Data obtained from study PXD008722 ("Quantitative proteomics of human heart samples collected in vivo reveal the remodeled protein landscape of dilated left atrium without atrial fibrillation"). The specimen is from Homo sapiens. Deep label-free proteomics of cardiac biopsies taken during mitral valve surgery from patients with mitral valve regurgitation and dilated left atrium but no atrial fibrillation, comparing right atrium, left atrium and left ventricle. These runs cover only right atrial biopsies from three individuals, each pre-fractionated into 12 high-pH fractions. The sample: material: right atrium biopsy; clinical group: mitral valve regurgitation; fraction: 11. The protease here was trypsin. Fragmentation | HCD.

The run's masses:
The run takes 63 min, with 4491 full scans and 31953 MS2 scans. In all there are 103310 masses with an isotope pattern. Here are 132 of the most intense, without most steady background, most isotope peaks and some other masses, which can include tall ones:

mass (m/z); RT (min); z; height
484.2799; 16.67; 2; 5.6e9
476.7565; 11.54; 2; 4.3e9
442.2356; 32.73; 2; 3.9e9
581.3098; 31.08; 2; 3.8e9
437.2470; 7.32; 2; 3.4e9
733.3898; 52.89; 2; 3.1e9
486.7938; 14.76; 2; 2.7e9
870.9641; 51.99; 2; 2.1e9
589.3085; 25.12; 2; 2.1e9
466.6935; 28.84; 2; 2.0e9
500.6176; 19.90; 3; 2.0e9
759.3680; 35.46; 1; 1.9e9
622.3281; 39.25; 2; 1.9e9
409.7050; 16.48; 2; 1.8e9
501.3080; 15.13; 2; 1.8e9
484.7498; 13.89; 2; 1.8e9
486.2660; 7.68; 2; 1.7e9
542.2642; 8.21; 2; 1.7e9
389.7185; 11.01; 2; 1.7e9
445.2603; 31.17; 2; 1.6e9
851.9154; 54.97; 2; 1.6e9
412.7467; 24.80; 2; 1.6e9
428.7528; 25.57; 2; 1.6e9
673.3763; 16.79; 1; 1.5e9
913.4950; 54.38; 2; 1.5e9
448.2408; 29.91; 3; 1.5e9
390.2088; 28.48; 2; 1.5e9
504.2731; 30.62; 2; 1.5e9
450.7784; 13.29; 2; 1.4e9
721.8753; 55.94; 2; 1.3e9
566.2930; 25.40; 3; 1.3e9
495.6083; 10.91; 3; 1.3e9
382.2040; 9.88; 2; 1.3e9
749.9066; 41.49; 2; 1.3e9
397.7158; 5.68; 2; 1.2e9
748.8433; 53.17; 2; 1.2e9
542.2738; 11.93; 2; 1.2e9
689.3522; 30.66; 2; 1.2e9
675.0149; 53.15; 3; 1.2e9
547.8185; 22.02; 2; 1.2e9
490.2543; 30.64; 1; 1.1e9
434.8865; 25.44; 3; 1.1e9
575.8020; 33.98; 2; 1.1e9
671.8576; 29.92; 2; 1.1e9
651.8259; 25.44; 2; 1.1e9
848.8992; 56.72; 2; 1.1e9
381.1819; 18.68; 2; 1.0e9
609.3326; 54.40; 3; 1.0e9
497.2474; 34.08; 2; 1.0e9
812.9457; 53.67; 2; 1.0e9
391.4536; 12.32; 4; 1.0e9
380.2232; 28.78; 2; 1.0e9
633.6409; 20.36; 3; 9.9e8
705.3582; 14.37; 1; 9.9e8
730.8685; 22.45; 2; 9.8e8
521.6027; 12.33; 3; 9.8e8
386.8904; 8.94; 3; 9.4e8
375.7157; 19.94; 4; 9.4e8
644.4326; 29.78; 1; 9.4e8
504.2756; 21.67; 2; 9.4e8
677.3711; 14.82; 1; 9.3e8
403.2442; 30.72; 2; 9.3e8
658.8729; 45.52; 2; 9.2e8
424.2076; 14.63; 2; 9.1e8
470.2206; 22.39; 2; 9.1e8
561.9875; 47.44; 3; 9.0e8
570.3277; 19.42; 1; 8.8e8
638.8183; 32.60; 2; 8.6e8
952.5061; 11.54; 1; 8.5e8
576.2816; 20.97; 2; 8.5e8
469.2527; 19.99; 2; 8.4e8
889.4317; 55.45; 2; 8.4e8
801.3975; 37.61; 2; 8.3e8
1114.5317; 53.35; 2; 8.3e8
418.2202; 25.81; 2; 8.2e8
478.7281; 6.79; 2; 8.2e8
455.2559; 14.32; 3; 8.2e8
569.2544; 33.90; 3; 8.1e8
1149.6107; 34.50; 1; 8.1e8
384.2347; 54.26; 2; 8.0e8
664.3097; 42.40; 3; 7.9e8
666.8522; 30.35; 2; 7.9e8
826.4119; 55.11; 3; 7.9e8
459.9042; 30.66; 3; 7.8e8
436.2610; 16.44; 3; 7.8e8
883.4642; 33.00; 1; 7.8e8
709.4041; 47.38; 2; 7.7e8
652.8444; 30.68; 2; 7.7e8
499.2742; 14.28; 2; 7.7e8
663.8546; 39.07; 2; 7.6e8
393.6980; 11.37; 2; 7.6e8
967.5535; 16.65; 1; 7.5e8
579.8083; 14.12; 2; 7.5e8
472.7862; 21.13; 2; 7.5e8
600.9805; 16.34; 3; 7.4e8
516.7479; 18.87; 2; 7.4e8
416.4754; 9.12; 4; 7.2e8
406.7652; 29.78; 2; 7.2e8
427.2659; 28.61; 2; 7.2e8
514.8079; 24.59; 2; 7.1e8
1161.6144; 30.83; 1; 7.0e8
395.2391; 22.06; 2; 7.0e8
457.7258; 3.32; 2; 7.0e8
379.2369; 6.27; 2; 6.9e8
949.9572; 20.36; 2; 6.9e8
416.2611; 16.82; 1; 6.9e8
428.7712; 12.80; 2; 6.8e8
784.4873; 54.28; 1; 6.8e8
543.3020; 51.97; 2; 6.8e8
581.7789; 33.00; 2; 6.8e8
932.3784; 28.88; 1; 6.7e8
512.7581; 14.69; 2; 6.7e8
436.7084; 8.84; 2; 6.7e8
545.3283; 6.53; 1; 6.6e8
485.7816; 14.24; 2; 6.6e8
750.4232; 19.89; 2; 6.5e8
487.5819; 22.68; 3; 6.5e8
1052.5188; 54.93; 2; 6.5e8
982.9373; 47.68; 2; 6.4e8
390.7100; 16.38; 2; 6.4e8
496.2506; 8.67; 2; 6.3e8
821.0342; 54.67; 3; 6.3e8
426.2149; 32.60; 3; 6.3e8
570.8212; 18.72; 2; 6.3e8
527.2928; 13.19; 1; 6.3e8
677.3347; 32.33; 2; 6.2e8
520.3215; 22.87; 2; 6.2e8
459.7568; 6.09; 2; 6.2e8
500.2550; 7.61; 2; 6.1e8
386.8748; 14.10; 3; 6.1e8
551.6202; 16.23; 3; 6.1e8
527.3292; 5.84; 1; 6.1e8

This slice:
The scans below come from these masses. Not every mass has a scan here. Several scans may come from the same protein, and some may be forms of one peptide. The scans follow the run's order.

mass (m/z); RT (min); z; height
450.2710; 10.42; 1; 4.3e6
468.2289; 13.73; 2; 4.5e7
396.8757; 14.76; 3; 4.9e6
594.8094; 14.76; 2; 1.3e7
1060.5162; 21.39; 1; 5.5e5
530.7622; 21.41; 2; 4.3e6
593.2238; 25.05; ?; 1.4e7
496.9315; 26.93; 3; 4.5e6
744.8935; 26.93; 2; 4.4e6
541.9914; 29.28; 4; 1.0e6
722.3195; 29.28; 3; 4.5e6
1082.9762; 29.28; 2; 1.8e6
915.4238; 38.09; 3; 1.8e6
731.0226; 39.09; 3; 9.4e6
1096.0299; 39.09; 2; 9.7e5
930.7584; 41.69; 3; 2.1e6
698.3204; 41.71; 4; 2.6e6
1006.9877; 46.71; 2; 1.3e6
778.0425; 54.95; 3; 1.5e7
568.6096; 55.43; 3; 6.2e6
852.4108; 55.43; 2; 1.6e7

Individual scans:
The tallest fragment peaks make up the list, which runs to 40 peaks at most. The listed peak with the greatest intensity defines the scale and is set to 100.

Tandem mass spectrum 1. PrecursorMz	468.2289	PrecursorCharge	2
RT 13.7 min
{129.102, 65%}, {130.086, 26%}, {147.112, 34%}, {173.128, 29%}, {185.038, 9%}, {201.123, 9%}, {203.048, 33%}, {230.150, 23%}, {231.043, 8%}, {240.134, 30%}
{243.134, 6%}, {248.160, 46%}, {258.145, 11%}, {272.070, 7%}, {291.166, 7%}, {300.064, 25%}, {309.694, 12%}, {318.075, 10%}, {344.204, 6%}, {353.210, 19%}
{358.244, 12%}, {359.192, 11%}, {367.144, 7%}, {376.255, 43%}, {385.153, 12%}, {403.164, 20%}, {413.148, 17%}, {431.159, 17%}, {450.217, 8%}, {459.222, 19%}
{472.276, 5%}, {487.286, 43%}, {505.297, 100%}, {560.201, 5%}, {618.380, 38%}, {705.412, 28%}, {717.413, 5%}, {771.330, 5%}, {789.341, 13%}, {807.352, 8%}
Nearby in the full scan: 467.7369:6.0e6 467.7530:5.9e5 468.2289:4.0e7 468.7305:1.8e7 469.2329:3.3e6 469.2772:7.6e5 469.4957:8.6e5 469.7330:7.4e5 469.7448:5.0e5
Candidate: C(pyrocam)SSLEKTK, likely, 75%; else another sequence or form, unlikely, 25%
Source protein: Myosin-6 (MYH6, P13533) (or a close relative), if the peptide is right
Fragment annotation: 505.30 is y4, 129.10 is y1-H2O, 248.16 is y2, 487.29 is y4-H2O, 376.26 is y3, 618.38 is y5, 147.11 is y1, 203.05 is a2, 240.13 is int(EK-H2O), 173.13 is int(SL-CO), 705.41 is y6, 130.09 is y1-NH3, 300.06 is b3-H2O, 230.15 is y2-H2O, 403.16 is a4, 353.21 is y6^2+, 459.22 is p-H2O^2+, 431.16 is b4, 413.15 is b4-H2O, 789.34 is b7, 309.69 is y5^2+, 358.24 is y3-H2O, 359.19 is int(EKT), 258.15 is int(EK), 318.08 is b3, 201.12 is int(SL), 231.04 is b2, 243.13 is int(LE), 344.20 is y6-H2O^2+, 472.28 is int(LEKT), 771.33 is b7-H2O, 560.20 is b5

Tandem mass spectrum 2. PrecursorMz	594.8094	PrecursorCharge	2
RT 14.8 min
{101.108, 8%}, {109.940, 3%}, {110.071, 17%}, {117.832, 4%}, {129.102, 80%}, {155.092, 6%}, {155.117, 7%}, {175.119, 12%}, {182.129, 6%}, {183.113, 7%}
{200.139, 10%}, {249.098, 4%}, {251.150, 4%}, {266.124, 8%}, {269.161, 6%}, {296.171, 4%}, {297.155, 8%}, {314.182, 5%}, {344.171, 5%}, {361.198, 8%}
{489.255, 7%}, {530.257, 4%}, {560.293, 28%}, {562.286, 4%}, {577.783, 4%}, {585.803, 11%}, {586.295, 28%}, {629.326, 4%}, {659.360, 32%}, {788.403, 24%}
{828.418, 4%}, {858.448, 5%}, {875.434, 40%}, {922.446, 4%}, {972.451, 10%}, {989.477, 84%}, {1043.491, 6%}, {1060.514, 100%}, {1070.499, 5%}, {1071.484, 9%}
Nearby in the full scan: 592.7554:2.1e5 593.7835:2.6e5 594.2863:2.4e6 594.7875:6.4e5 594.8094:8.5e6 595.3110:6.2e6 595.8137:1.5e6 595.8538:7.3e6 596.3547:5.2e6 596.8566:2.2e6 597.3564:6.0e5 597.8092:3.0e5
Candidate: KANSEVAQWR, confident, 99%
Source protein: Myosin-6 (MYH6, P13533) (or a close relative)
Fragment annotation: 1060.51 is y9, 989.48 is y8, 875.43 is y7, 659.36 is y5, 560.29 is y4, 586.30 is p-NH3^2+, 788.40 is y6, 175.12 is y1, 585.80 is p-H2O^2+, 200.14 is b2, 972.45 is y8-NH3, 361.20 is y2, 297.16 is b3-NH3, 101.11 is a1, 489.26 is y3, 183.11 is b2-NH3, 1043.49 is y9-NH3, 182.13 is b2-H2O, 344.17 is y2-NH3, 314.18 is b3, 296.17 is b3-H2O, 828.42 is b8, 530.26 is b5, 629.33 is b6

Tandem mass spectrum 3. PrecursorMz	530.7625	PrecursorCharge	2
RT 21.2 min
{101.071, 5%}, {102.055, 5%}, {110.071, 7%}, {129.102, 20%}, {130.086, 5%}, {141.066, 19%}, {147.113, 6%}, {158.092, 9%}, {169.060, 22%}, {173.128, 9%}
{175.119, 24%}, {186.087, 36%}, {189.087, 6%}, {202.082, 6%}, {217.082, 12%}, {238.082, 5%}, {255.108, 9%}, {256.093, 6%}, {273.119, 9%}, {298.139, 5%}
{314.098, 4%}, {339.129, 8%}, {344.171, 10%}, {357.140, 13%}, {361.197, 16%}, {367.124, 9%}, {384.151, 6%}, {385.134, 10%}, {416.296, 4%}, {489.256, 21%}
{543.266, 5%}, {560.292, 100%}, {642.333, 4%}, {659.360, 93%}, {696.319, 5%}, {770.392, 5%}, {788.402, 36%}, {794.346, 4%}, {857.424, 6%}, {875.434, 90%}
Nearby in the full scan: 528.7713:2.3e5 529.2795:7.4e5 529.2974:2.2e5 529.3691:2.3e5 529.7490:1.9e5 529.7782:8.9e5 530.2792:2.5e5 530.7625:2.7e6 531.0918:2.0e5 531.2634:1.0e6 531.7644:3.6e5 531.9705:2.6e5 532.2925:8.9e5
Against scan 2, the neutral mass is about 128.09 Da lighter. The peaks in common include scan 2's y1, y2, y3, y4, y5, y6 and y7. Moved by the same mass: scan 2's b3 to 186.09 (b2 here).
Candidate: ANSEVAQWR, confident, 99%
Source protein: Myosin-6 (MYH6, P13533) (or a close relative)
Fragment annotation: 560.29 is y4, 659.36 is y5, 875.43 is y7, 186.09 is b2, 788.40 is y6, 175.12 is y1, 169.06 is b2-NH3, 489.26 is y3, 361.20 is y2, 217.08 is int(SE), 344.17 is y2-NH3, 385.13 is b4-NH3, 255.11 is b3-H2O, 273.12 is b3, 158.09 is a2, 384.15 is b4-H2O, 189.09 is int(SE-CO), 202.08 is int(NS), 256.09 is b3-NH3, 857.42 is y7-H2O, 770.39 is y6-H2O, 101.07 is imm(Q), 102.06 is imm(E), 543.27 is y4-NH3, 642.33 is y5-NH3

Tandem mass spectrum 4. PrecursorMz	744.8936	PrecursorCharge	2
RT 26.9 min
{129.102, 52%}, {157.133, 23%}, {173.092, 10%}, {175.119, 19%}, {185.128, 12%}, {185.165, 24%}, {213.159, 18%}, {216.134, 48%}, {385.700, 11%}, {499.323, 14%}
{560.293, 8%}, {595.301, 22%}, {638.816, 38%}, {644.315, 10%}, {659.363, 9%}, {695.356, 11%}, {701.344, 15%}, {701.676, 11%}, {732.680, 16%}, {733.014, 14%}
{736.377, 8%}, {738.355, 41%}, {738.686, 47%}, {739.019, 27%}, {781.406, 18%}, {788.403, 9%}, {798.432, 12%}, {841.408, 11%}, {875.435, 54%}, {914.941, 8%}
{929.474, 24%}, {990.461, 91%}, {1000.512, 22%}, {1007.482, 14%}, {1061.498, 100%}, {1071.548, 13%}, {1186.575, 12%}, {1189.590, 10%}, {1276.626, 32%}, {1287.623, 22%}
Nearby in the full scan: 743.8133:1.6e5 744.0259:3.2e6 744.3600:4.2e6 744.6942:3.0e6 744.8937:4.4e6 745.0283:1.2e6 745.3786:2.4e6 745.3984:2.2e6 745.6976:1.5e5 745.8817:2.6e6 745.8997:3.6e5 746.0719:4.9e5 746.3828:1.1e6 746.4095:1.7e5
Against scan 2, the neutral mass is about 300.17 Da heavier. Recurring here: that scan's y1, y4, y5, y6 and y7.
Candidate: VLSKAN(deam)SEVAQWR, confident, 99%
Source protein: Myosin-6 (MYH6, P13533) (or a close relative)
Fragment annotation: 1061.50 is y9, 990.46 is y8, 875.44 is y7, 216.13 is int(SK), 638.82 is y11^2+, 1276.63 is y11, 185.17 is a2, 595.30 is y10^2+, 175.12 is y1, 213.16 is b2, 499.32 is b5, 385.70 is y6-H2O^2+, 695.36 is y12^2+, 1189.59 is y10, 659.36 is y5, 788.40 is y6, 560.29 is y4, 736.38 is p-NH3^2+

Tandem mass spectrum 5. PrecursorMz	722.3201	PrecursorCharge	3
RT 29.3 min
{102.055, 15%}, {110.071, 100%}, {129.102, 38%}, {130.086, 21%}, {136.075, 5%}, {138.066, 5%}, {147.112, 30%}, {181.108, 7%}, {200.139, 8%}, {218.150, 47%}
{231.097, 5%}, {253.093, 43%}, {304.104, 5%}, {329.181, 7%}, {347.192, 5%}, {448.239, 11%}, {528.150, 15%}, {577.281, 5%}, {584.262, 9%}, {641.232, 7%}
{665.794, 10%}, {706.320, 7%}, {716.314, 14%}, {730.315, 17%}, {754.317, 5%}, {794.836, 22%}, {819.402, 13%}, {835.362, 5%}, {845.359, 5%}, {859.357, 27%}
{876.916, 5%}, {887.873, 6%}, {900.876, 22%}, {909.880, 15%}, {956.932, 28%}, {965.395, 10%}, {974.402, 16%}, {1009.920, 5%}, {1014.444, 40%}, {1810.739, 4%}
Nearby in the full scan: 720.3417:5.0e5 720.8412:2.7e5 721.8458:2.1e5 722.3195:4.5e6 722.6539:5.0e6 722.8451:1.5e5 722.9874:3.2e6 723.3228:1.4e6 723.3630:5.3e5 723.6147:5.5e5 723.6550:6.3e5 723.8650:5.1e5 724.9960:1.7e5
Candidate: HDC(cam)DLLREQYEEETEAK, confident, 99%
Source protein: Myosin-6 (MYH6, P13533) (or a close relative)
Fragment annotation: 110.07 is imm(H), 218.15 is y2, 253.09 is b2, 1014.44 is y16^2+, 129.10 is y1-H2O, 147.11 is y1, 956.93 is y15^2+, 859.36 is b13^2+, 900.88 is b14-H2O^2+, 794.84 is b12^2+, 130.09 is y1-NH3, 730.32 is b11^2+, 974.40 is b15^2+, 909.88 is b14^2+, 102.06 is imm(E), 528.15 is b4, 716.31 is p-H2O^3+, 819.40 is y13^2+, 448.24 is y4, 965.40 is b15-H2O^2+, 665.79 is b10^2+, 584.26 is b9^2+, 200.14 is y2-H2O, 641.23 is b5, 329.18 is y3-H2O, 706.32 is y6, 1009.92 is b16^2+, 136.08 is imm(Y), 347.19 is y3, 231.10 is int(ET), 835.36 is y7, 754.32 is b6, 876.92 is y14^2+, 577.28 is y5

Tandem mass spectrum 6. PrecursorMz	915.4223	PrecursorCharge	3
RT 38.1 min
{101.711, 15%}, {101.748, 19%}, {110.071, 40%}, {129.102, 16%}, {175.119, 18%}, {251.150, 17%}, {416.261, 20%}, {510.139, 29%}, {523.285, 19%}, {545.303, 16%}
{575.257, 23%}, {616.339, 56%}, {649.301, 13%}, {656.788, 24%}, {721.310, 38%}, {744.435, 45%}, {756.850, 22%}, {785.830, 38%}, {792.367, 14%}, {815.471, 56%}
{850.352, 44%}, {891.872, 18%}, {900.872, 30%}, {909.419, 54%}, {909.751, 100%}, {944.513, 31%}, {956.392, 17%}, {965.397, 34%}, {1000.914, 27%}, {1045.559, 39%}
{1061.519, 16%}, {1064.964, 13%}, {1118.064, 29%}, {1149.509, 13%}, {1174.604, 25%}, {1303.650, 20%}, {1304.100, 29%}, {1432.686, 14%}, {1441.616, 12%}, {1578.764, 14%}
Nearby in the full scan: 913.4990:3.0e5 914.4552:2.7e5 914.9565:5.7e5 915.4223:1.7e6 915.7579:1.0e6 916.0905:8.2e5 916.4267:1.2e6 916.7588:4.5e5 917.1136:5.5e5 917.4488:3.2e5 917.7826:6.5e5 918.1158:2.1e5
Candidate: HD(-h2o)C(cam)DLLREQYEEETEAKAELQR, possible, 45%; else HDC(cam)D(-h2o)LLREQYEEETEAKAELQR, possible, 45%
The peaks do not settle the modification site.
Source protein: Myosin-6 (MYH6, P13533) (or a close relative)
Fragment annotation (first sequence): 909.75 is p-NH3^3+, 815.47 is y7, 616.34 is y5, 909.42 is p-H2O^3+, 744.44 is y6, 850.35 is b13^2+, 110.07 is imm(H), 1045.56 is y9, 785.83 is b12^2+, 721.31 is b11^2+, 965.40 is b15^2+, 944.51 is y8, 900.87 is b14^2+, 510.14 is b4, 1304.10 is y21^2+, 1118.06 is y18^2+, 1000.91 is b16^2+, 1174.60 is y10, 656.79 is b10^2+, 575.26 is b9^2+, 1303.65 is y11, 416.26 is y3, 523.29 is y9^2+, 891.87 is b14-H2O^2+, 175.12 is y1, 956.39 is b15-H2O^2+, 545.30 is y4, 1061.52 is y17^2+, 1432.69 is y12, 1064.96 is b17^2+, 1149.51 is b9, 1441.62 is b11

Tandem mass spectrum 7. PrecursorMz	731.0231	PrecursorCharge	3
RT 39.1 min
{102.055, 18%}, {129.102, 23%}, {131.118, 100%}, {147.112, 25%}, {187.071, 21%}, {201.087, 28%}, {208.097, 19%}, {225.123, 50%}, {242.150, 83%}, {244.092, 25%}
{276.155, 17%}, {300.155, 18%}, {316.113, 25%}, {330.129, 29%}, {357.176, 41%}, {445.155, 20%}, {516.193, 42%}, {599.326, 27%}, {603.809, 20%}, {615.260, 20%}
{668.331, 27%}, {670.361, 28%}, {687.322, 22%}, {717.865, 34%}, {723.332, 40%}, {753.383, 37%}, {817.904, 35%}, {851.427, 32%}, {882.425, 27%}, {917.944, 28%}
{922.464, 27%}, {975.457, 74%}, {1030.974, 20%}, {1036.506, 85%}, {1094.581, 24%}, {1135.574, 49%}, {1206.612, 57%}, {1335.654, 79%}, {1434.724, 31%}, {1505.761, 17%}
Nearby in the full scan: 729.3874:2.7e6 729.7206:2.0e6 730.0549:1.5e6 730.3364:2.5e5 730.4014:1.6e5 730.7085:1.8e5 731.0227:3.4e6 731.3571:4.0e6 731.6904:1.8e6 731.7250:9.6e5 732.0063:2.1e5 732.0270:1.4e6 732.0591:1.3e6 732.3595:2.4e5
Candidate: LQDAEEAVEAVNAKC(cam)SSLEK, confident, 99%
Source protein: Myosin-6 (MYH6, P13533)
Fragment annotation: 1036.51 is y9, 242.15 is b2, 1335.65 is y12, 975.46 is y18^2+, 1206.61 is y11, 225.12 is b2-NH3, 1135.57 is y10, 357.18 is b3, 723.33 is y6, 753.38 is y14^2+, 817.90 is y15^2+, 717.87 is y13^2+, 851.43 is y7, 1434.72 is y13, 330.13 is int(AEE), 917.94 is y17^2+, 201.09 is int(AE), 882.43 is y16^2+, 922.46 is y8, 668.33 is y12^2+, 244.09 is int(QD), 147.11 is y1, 316.11 is int(DAE), 129.10 is y1-H2O, 187.07 is int(DA), 445.16 is int(DAEE), 1030.97 is y19-NH3^2+, 603.81 is y11^2+, 102.06 is imm(E), 300.16 is int(EAV), 276.16 is y2, 1505.76 is y14

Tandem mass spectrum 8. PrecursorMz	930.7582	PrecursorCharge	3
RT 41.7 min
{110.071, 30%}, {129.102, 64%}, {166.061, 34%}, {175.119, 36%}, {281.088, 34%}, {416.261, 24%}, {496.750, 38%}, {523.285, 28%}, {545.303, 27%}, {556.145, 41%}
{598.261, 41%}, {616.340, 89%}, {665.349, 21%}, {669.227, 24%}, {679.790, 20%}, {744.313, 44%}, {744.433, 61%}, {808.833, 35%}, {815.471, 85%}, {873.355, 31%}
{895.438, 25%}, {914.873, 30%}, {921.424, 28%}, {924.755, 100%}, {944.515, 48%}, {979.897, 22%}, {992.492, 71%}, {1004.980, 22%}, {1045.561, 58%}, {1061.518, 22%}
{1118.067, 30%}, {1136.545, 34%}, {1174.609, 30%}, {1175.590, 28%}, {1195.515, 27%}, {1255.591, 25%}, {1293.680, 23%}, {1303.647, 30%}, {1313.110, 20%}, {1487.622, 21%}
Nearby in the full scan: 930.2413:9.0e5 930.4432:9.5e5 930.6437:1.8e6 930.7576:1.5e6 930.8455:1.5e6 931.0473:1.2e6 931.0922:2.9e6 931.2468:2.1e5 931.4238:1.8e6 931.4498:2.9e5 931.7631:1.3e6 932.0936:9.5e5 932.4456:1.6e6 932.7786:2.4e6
Candidate: (fo)-HDC(cam)DLLREQYEEETEAKAELQR, probable, 85%; else another sequence or form, unlikely, 15%
Source protein: Myosin-6 (MYH6, P13533) (or a close relative)
Fragment annotation: 924.76 is p-H2O^3+, 616.34 is y5, 815.47 is y7, 744.43 is y6, 1045.56 is y9, 944.52 is y8, 744.31 is b11^2+, 556.15 is b4, 598.26 is b9^2+, 175.12 is y1, 808.83 is b12^2+, 166.06 is b1, 281.09 is b2, 873.36 is b13^2+, 1303.65 is y11, 1174.61 is y10, 914.87 is b14-H2O^2+, 1118.07 is y18^2+, 110.07 is imm(H), 523.29 is y9^2+, 1195.52 is b9, 545.30 is y4, 1255.59 is y20^2+, 416.26 is y3, 669.23 is b5, 1004.98 is y16^2+, 1061.52 is y17^2+, 1487.62 is b11, 1313.11 is y21^2+, 679.79 is b10^2+

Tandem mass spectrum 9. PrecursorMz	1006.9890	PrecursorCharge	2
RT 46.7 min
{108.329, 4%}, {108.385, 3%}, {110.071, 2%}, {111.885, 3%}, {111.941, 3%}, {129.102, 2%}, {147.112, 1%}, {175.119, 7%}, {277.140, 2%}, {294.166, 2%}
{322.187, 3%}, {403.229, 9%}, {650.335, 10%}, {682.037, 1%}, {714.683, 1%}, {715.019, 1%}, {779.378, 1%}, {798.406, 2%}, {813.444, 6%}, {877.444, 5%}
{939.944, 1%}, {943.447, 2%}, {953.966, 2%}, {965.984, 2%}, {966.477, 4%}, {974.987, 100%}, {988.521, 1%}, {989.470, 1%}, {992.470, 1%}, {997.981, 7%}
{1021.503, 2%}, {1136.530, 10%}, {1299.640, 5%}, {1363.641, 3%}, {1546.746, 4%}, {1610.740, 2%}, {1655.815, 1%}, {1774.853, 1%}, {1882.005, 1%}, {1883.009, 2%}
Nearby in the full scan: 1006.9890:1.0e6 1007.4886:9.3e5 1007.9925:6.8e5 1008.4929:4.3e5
Candidate: HRLQN(deam)EIEDLM(ox)VDVER, likely, 70%; else HRLQ(deam)NEIEDLM(ox)VDVER, unlikely, 20%
The peaks do not settle the modification site.
Source protein: Myosin-6 (MYH6, P13533) (or a close relative)
Fragment annotation (first sequence): 974.99 is p-CH4SO^2+, 1136.53 is b9, 650.34 is b5, 403.23 is y3, 997.98 is p-H2O^2+, 175.12 is y1, 813.44 is y7-CH4SO, 877.44 is y7, 1299.64 is y11-CH4SO, 1546.75 is b13-CH4SO, 1363.64 is y11, 1610.74 is b13, 110.07 is imm(H), 294.17 is b2, 1021.50 is b8, 277.14 is b2-NH3, 1655.82 is y14-CH4SO, 779.38 is b6, 1774.85 is b15-CH4SO, 992.47 is y8

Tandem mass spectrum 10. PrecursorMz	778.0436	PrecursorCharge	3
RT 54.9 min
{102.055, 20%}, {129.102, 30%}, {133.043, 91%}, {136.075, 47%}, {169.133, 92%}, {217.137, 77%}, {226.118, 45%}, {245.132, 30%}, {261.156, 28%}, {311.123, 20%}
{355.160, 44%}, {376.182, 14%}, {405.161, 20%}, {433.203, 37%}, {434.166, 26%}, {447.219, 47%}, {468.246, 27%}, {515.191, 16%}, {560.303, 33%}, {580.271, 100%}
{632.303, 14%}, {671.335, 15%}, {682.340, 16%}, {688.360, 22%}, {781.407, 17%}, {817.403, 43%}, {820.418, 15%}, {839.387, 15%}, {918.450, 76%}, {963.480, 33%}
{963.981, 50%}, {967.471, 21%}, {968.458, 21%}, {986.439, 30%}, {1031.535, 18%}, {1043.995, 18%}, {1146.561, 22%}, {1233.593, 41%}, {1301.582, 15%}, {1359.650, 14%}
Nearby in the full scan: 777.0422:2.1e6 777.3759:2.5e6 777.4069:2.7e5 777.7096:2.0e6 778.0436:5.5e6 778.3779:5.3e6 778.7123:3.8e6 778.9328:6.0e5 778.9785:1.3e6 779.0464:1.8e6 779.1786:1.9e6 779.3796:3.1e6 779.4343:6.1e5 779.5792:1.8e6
Candidate: EN(deam)KNLQEEISDLTEQLGEGGK, likely, 75%; else ENKNLQ(deam)EEISDLTEQLGEGGK, unlikely, 10%; else ENKN(deam)LQEEISDLTEQLGEGGK, unlikely, 10%
The peaks do not settle the modification site.
Source protein: Myosin-6 (MYH6, P13533)
Fragment annotation (first sequence): 918.45 is y9, 447.22 is y5, 355.16 is b3-H2O, 817.40 is y8, 1233.59 is y12, 560.30 is y6, 986.44 is b8, 129.10 is y1-H2O, 261.16 is y3, 1146.56 is y11, 688.36 is y7, 102.06 is a1, 1031.54 is y10, 1301.58 is b11, 671.34 is y7-NH3, 839.39 is b7-H2O

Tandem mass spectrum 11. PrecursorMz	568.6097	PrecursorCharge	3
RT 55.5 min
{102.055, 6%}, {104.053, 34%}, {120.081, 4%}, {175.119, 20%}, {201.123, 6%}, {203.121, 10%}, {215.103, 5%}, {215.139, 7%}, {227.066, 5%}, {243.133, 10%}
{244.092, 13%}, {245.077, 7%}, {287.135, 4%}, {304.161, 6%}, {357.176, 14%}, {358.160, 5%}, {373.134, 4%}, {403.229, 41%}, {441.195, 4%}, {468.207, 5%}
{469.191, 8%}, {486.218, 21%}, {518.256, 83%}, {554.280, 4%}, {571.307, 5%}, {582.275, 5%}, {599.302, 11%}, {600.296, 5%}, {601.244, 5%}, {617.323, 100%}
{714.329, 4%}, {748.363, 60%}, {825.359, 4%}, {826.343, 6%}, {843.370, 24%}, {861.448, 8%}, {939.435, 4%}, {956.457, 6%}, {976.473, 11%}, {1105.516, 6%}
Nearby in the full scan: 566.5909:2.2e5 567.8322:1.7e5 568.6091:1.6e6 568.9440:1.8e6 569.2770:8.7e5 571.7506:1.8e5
Candidate: LQ(deam)NEIEDLMVDVER, probable, 95%
Source protein: Myosin-6 (MYH6, P13533) (or a close relative)
Fragment annotation: 617.32 is y5, 518.26 is y4, 748.36 is y6, 403.23 is y3, 104.05 is imm(M), 843.37 is b7, 486.22 is b4, 175.12 is y1, 357.18 is b3, 244.09 is int(Q(deam)N), 599.30 is b5, 976.47 is y8, 243.13 is b2, 861.45 is y7, 469.19 is b4-NH3, 215.14 is a2, 245.08 is int(ED), 826.34 is b7-NH3, 304.16 is y2, 956.46 is b8, 102.06 is imm(E), 1105.52 is y9, 571.31 is a5, 358.16 is int(IED), 468.21 is b4-H2O, 215.10 is int(VD), 582.28 is b5-NH3, 227.07 is int(ED-H2O), 600.30 is y5-NH3, 287.14 is y2-NH3, 373.13 is int(Q(deam)NE), 825.36 is b7-H2O, 939.44 is b8-NH3

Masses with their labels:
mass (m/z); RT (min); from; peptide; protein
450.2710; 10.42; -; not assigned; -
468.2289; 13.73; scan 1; C(pyrocam)SSLEKTK (uncertain); MYH6 (or a close relative), if the peptide is right
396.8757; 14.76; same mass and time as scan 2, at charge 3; KANSEVAQWR; MYH6 (or a close relative)
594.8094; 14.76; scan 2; KANSEVAQWR; MYH6 (or a close relative)
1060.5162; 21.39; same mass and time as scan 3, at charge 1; ANSEVAQWR; MYH6 (or a close relative)
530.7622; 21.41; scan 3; ANSEVAQWR; MYH6 (or a close relative)
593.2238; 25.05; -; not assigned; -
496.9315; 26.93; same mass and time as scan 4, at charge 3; VLSKAN(deam)SEVAQWR; MYH6 (or a close relative)
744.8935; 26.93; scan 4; VLSKAN(deam)SEVAQWR; MYH6 (or a close relative)
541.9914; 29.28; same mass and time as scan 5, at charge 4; HDC(cam)DLLREQYEEETEAK; MYH6 (or a close relative)
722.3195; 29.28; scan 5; HDC(cam)DLLREQYEEETEAK; MYH6 (or a close relative)
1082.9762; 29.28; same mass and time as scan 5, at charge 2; HDC(cam)DLLREQYEEETEAK; MYH6 (or a close relative)
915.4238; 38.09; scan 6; HD(-h2o)C(cam)DLLREQYEEETEAKAELQR (site uncertain); MYH6 (or a close relative)
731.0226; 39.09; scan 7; LQDAEEAVEAVNAKC(cam)SSLEK; MYH6
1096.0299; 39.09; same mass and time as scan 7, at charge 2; LQDAEEAVEAVNAKC(cam)SSLEK; MYH6
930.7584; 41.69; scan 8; (fo)-HDC(cam)DLLREQYEEETEAKAELQR; MYH6 (or a close relative)
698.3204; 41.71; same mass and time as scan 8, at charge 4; (fo)-HDC(cam)DLLREQYEEETEAKAELQR; MYH6 (or a close relative)
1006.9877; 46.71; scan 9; HRLQN(deam)EIEDLM(ox)VDVER (site uncertain); MYH6 (or a close relative)
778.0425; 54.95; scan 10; EN(deam)KNLQEEISDLTEQLGEGGK (site uncertain); MYH6
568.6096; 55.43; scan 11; LQ(deam)NEIEDLMVDVER; MYH6 (or a close relative)
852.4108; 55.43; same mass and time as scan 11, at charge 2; LQ(deam)NEIEDLMVDVER; MYH6 (or a close relative)

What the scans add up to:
- Scans 2, 3, 4, 5, 6, 7, 8, 9, 10 and 11: 9 peptides of Myosin-6 (MYH6, P13533). These scans cover residues 1340-1374, 1399-1418, 1421-1436 and 1503-1523 of its 1939 residues. 7 of the peptides could also come from a close relative. Scan 1 may belong here too.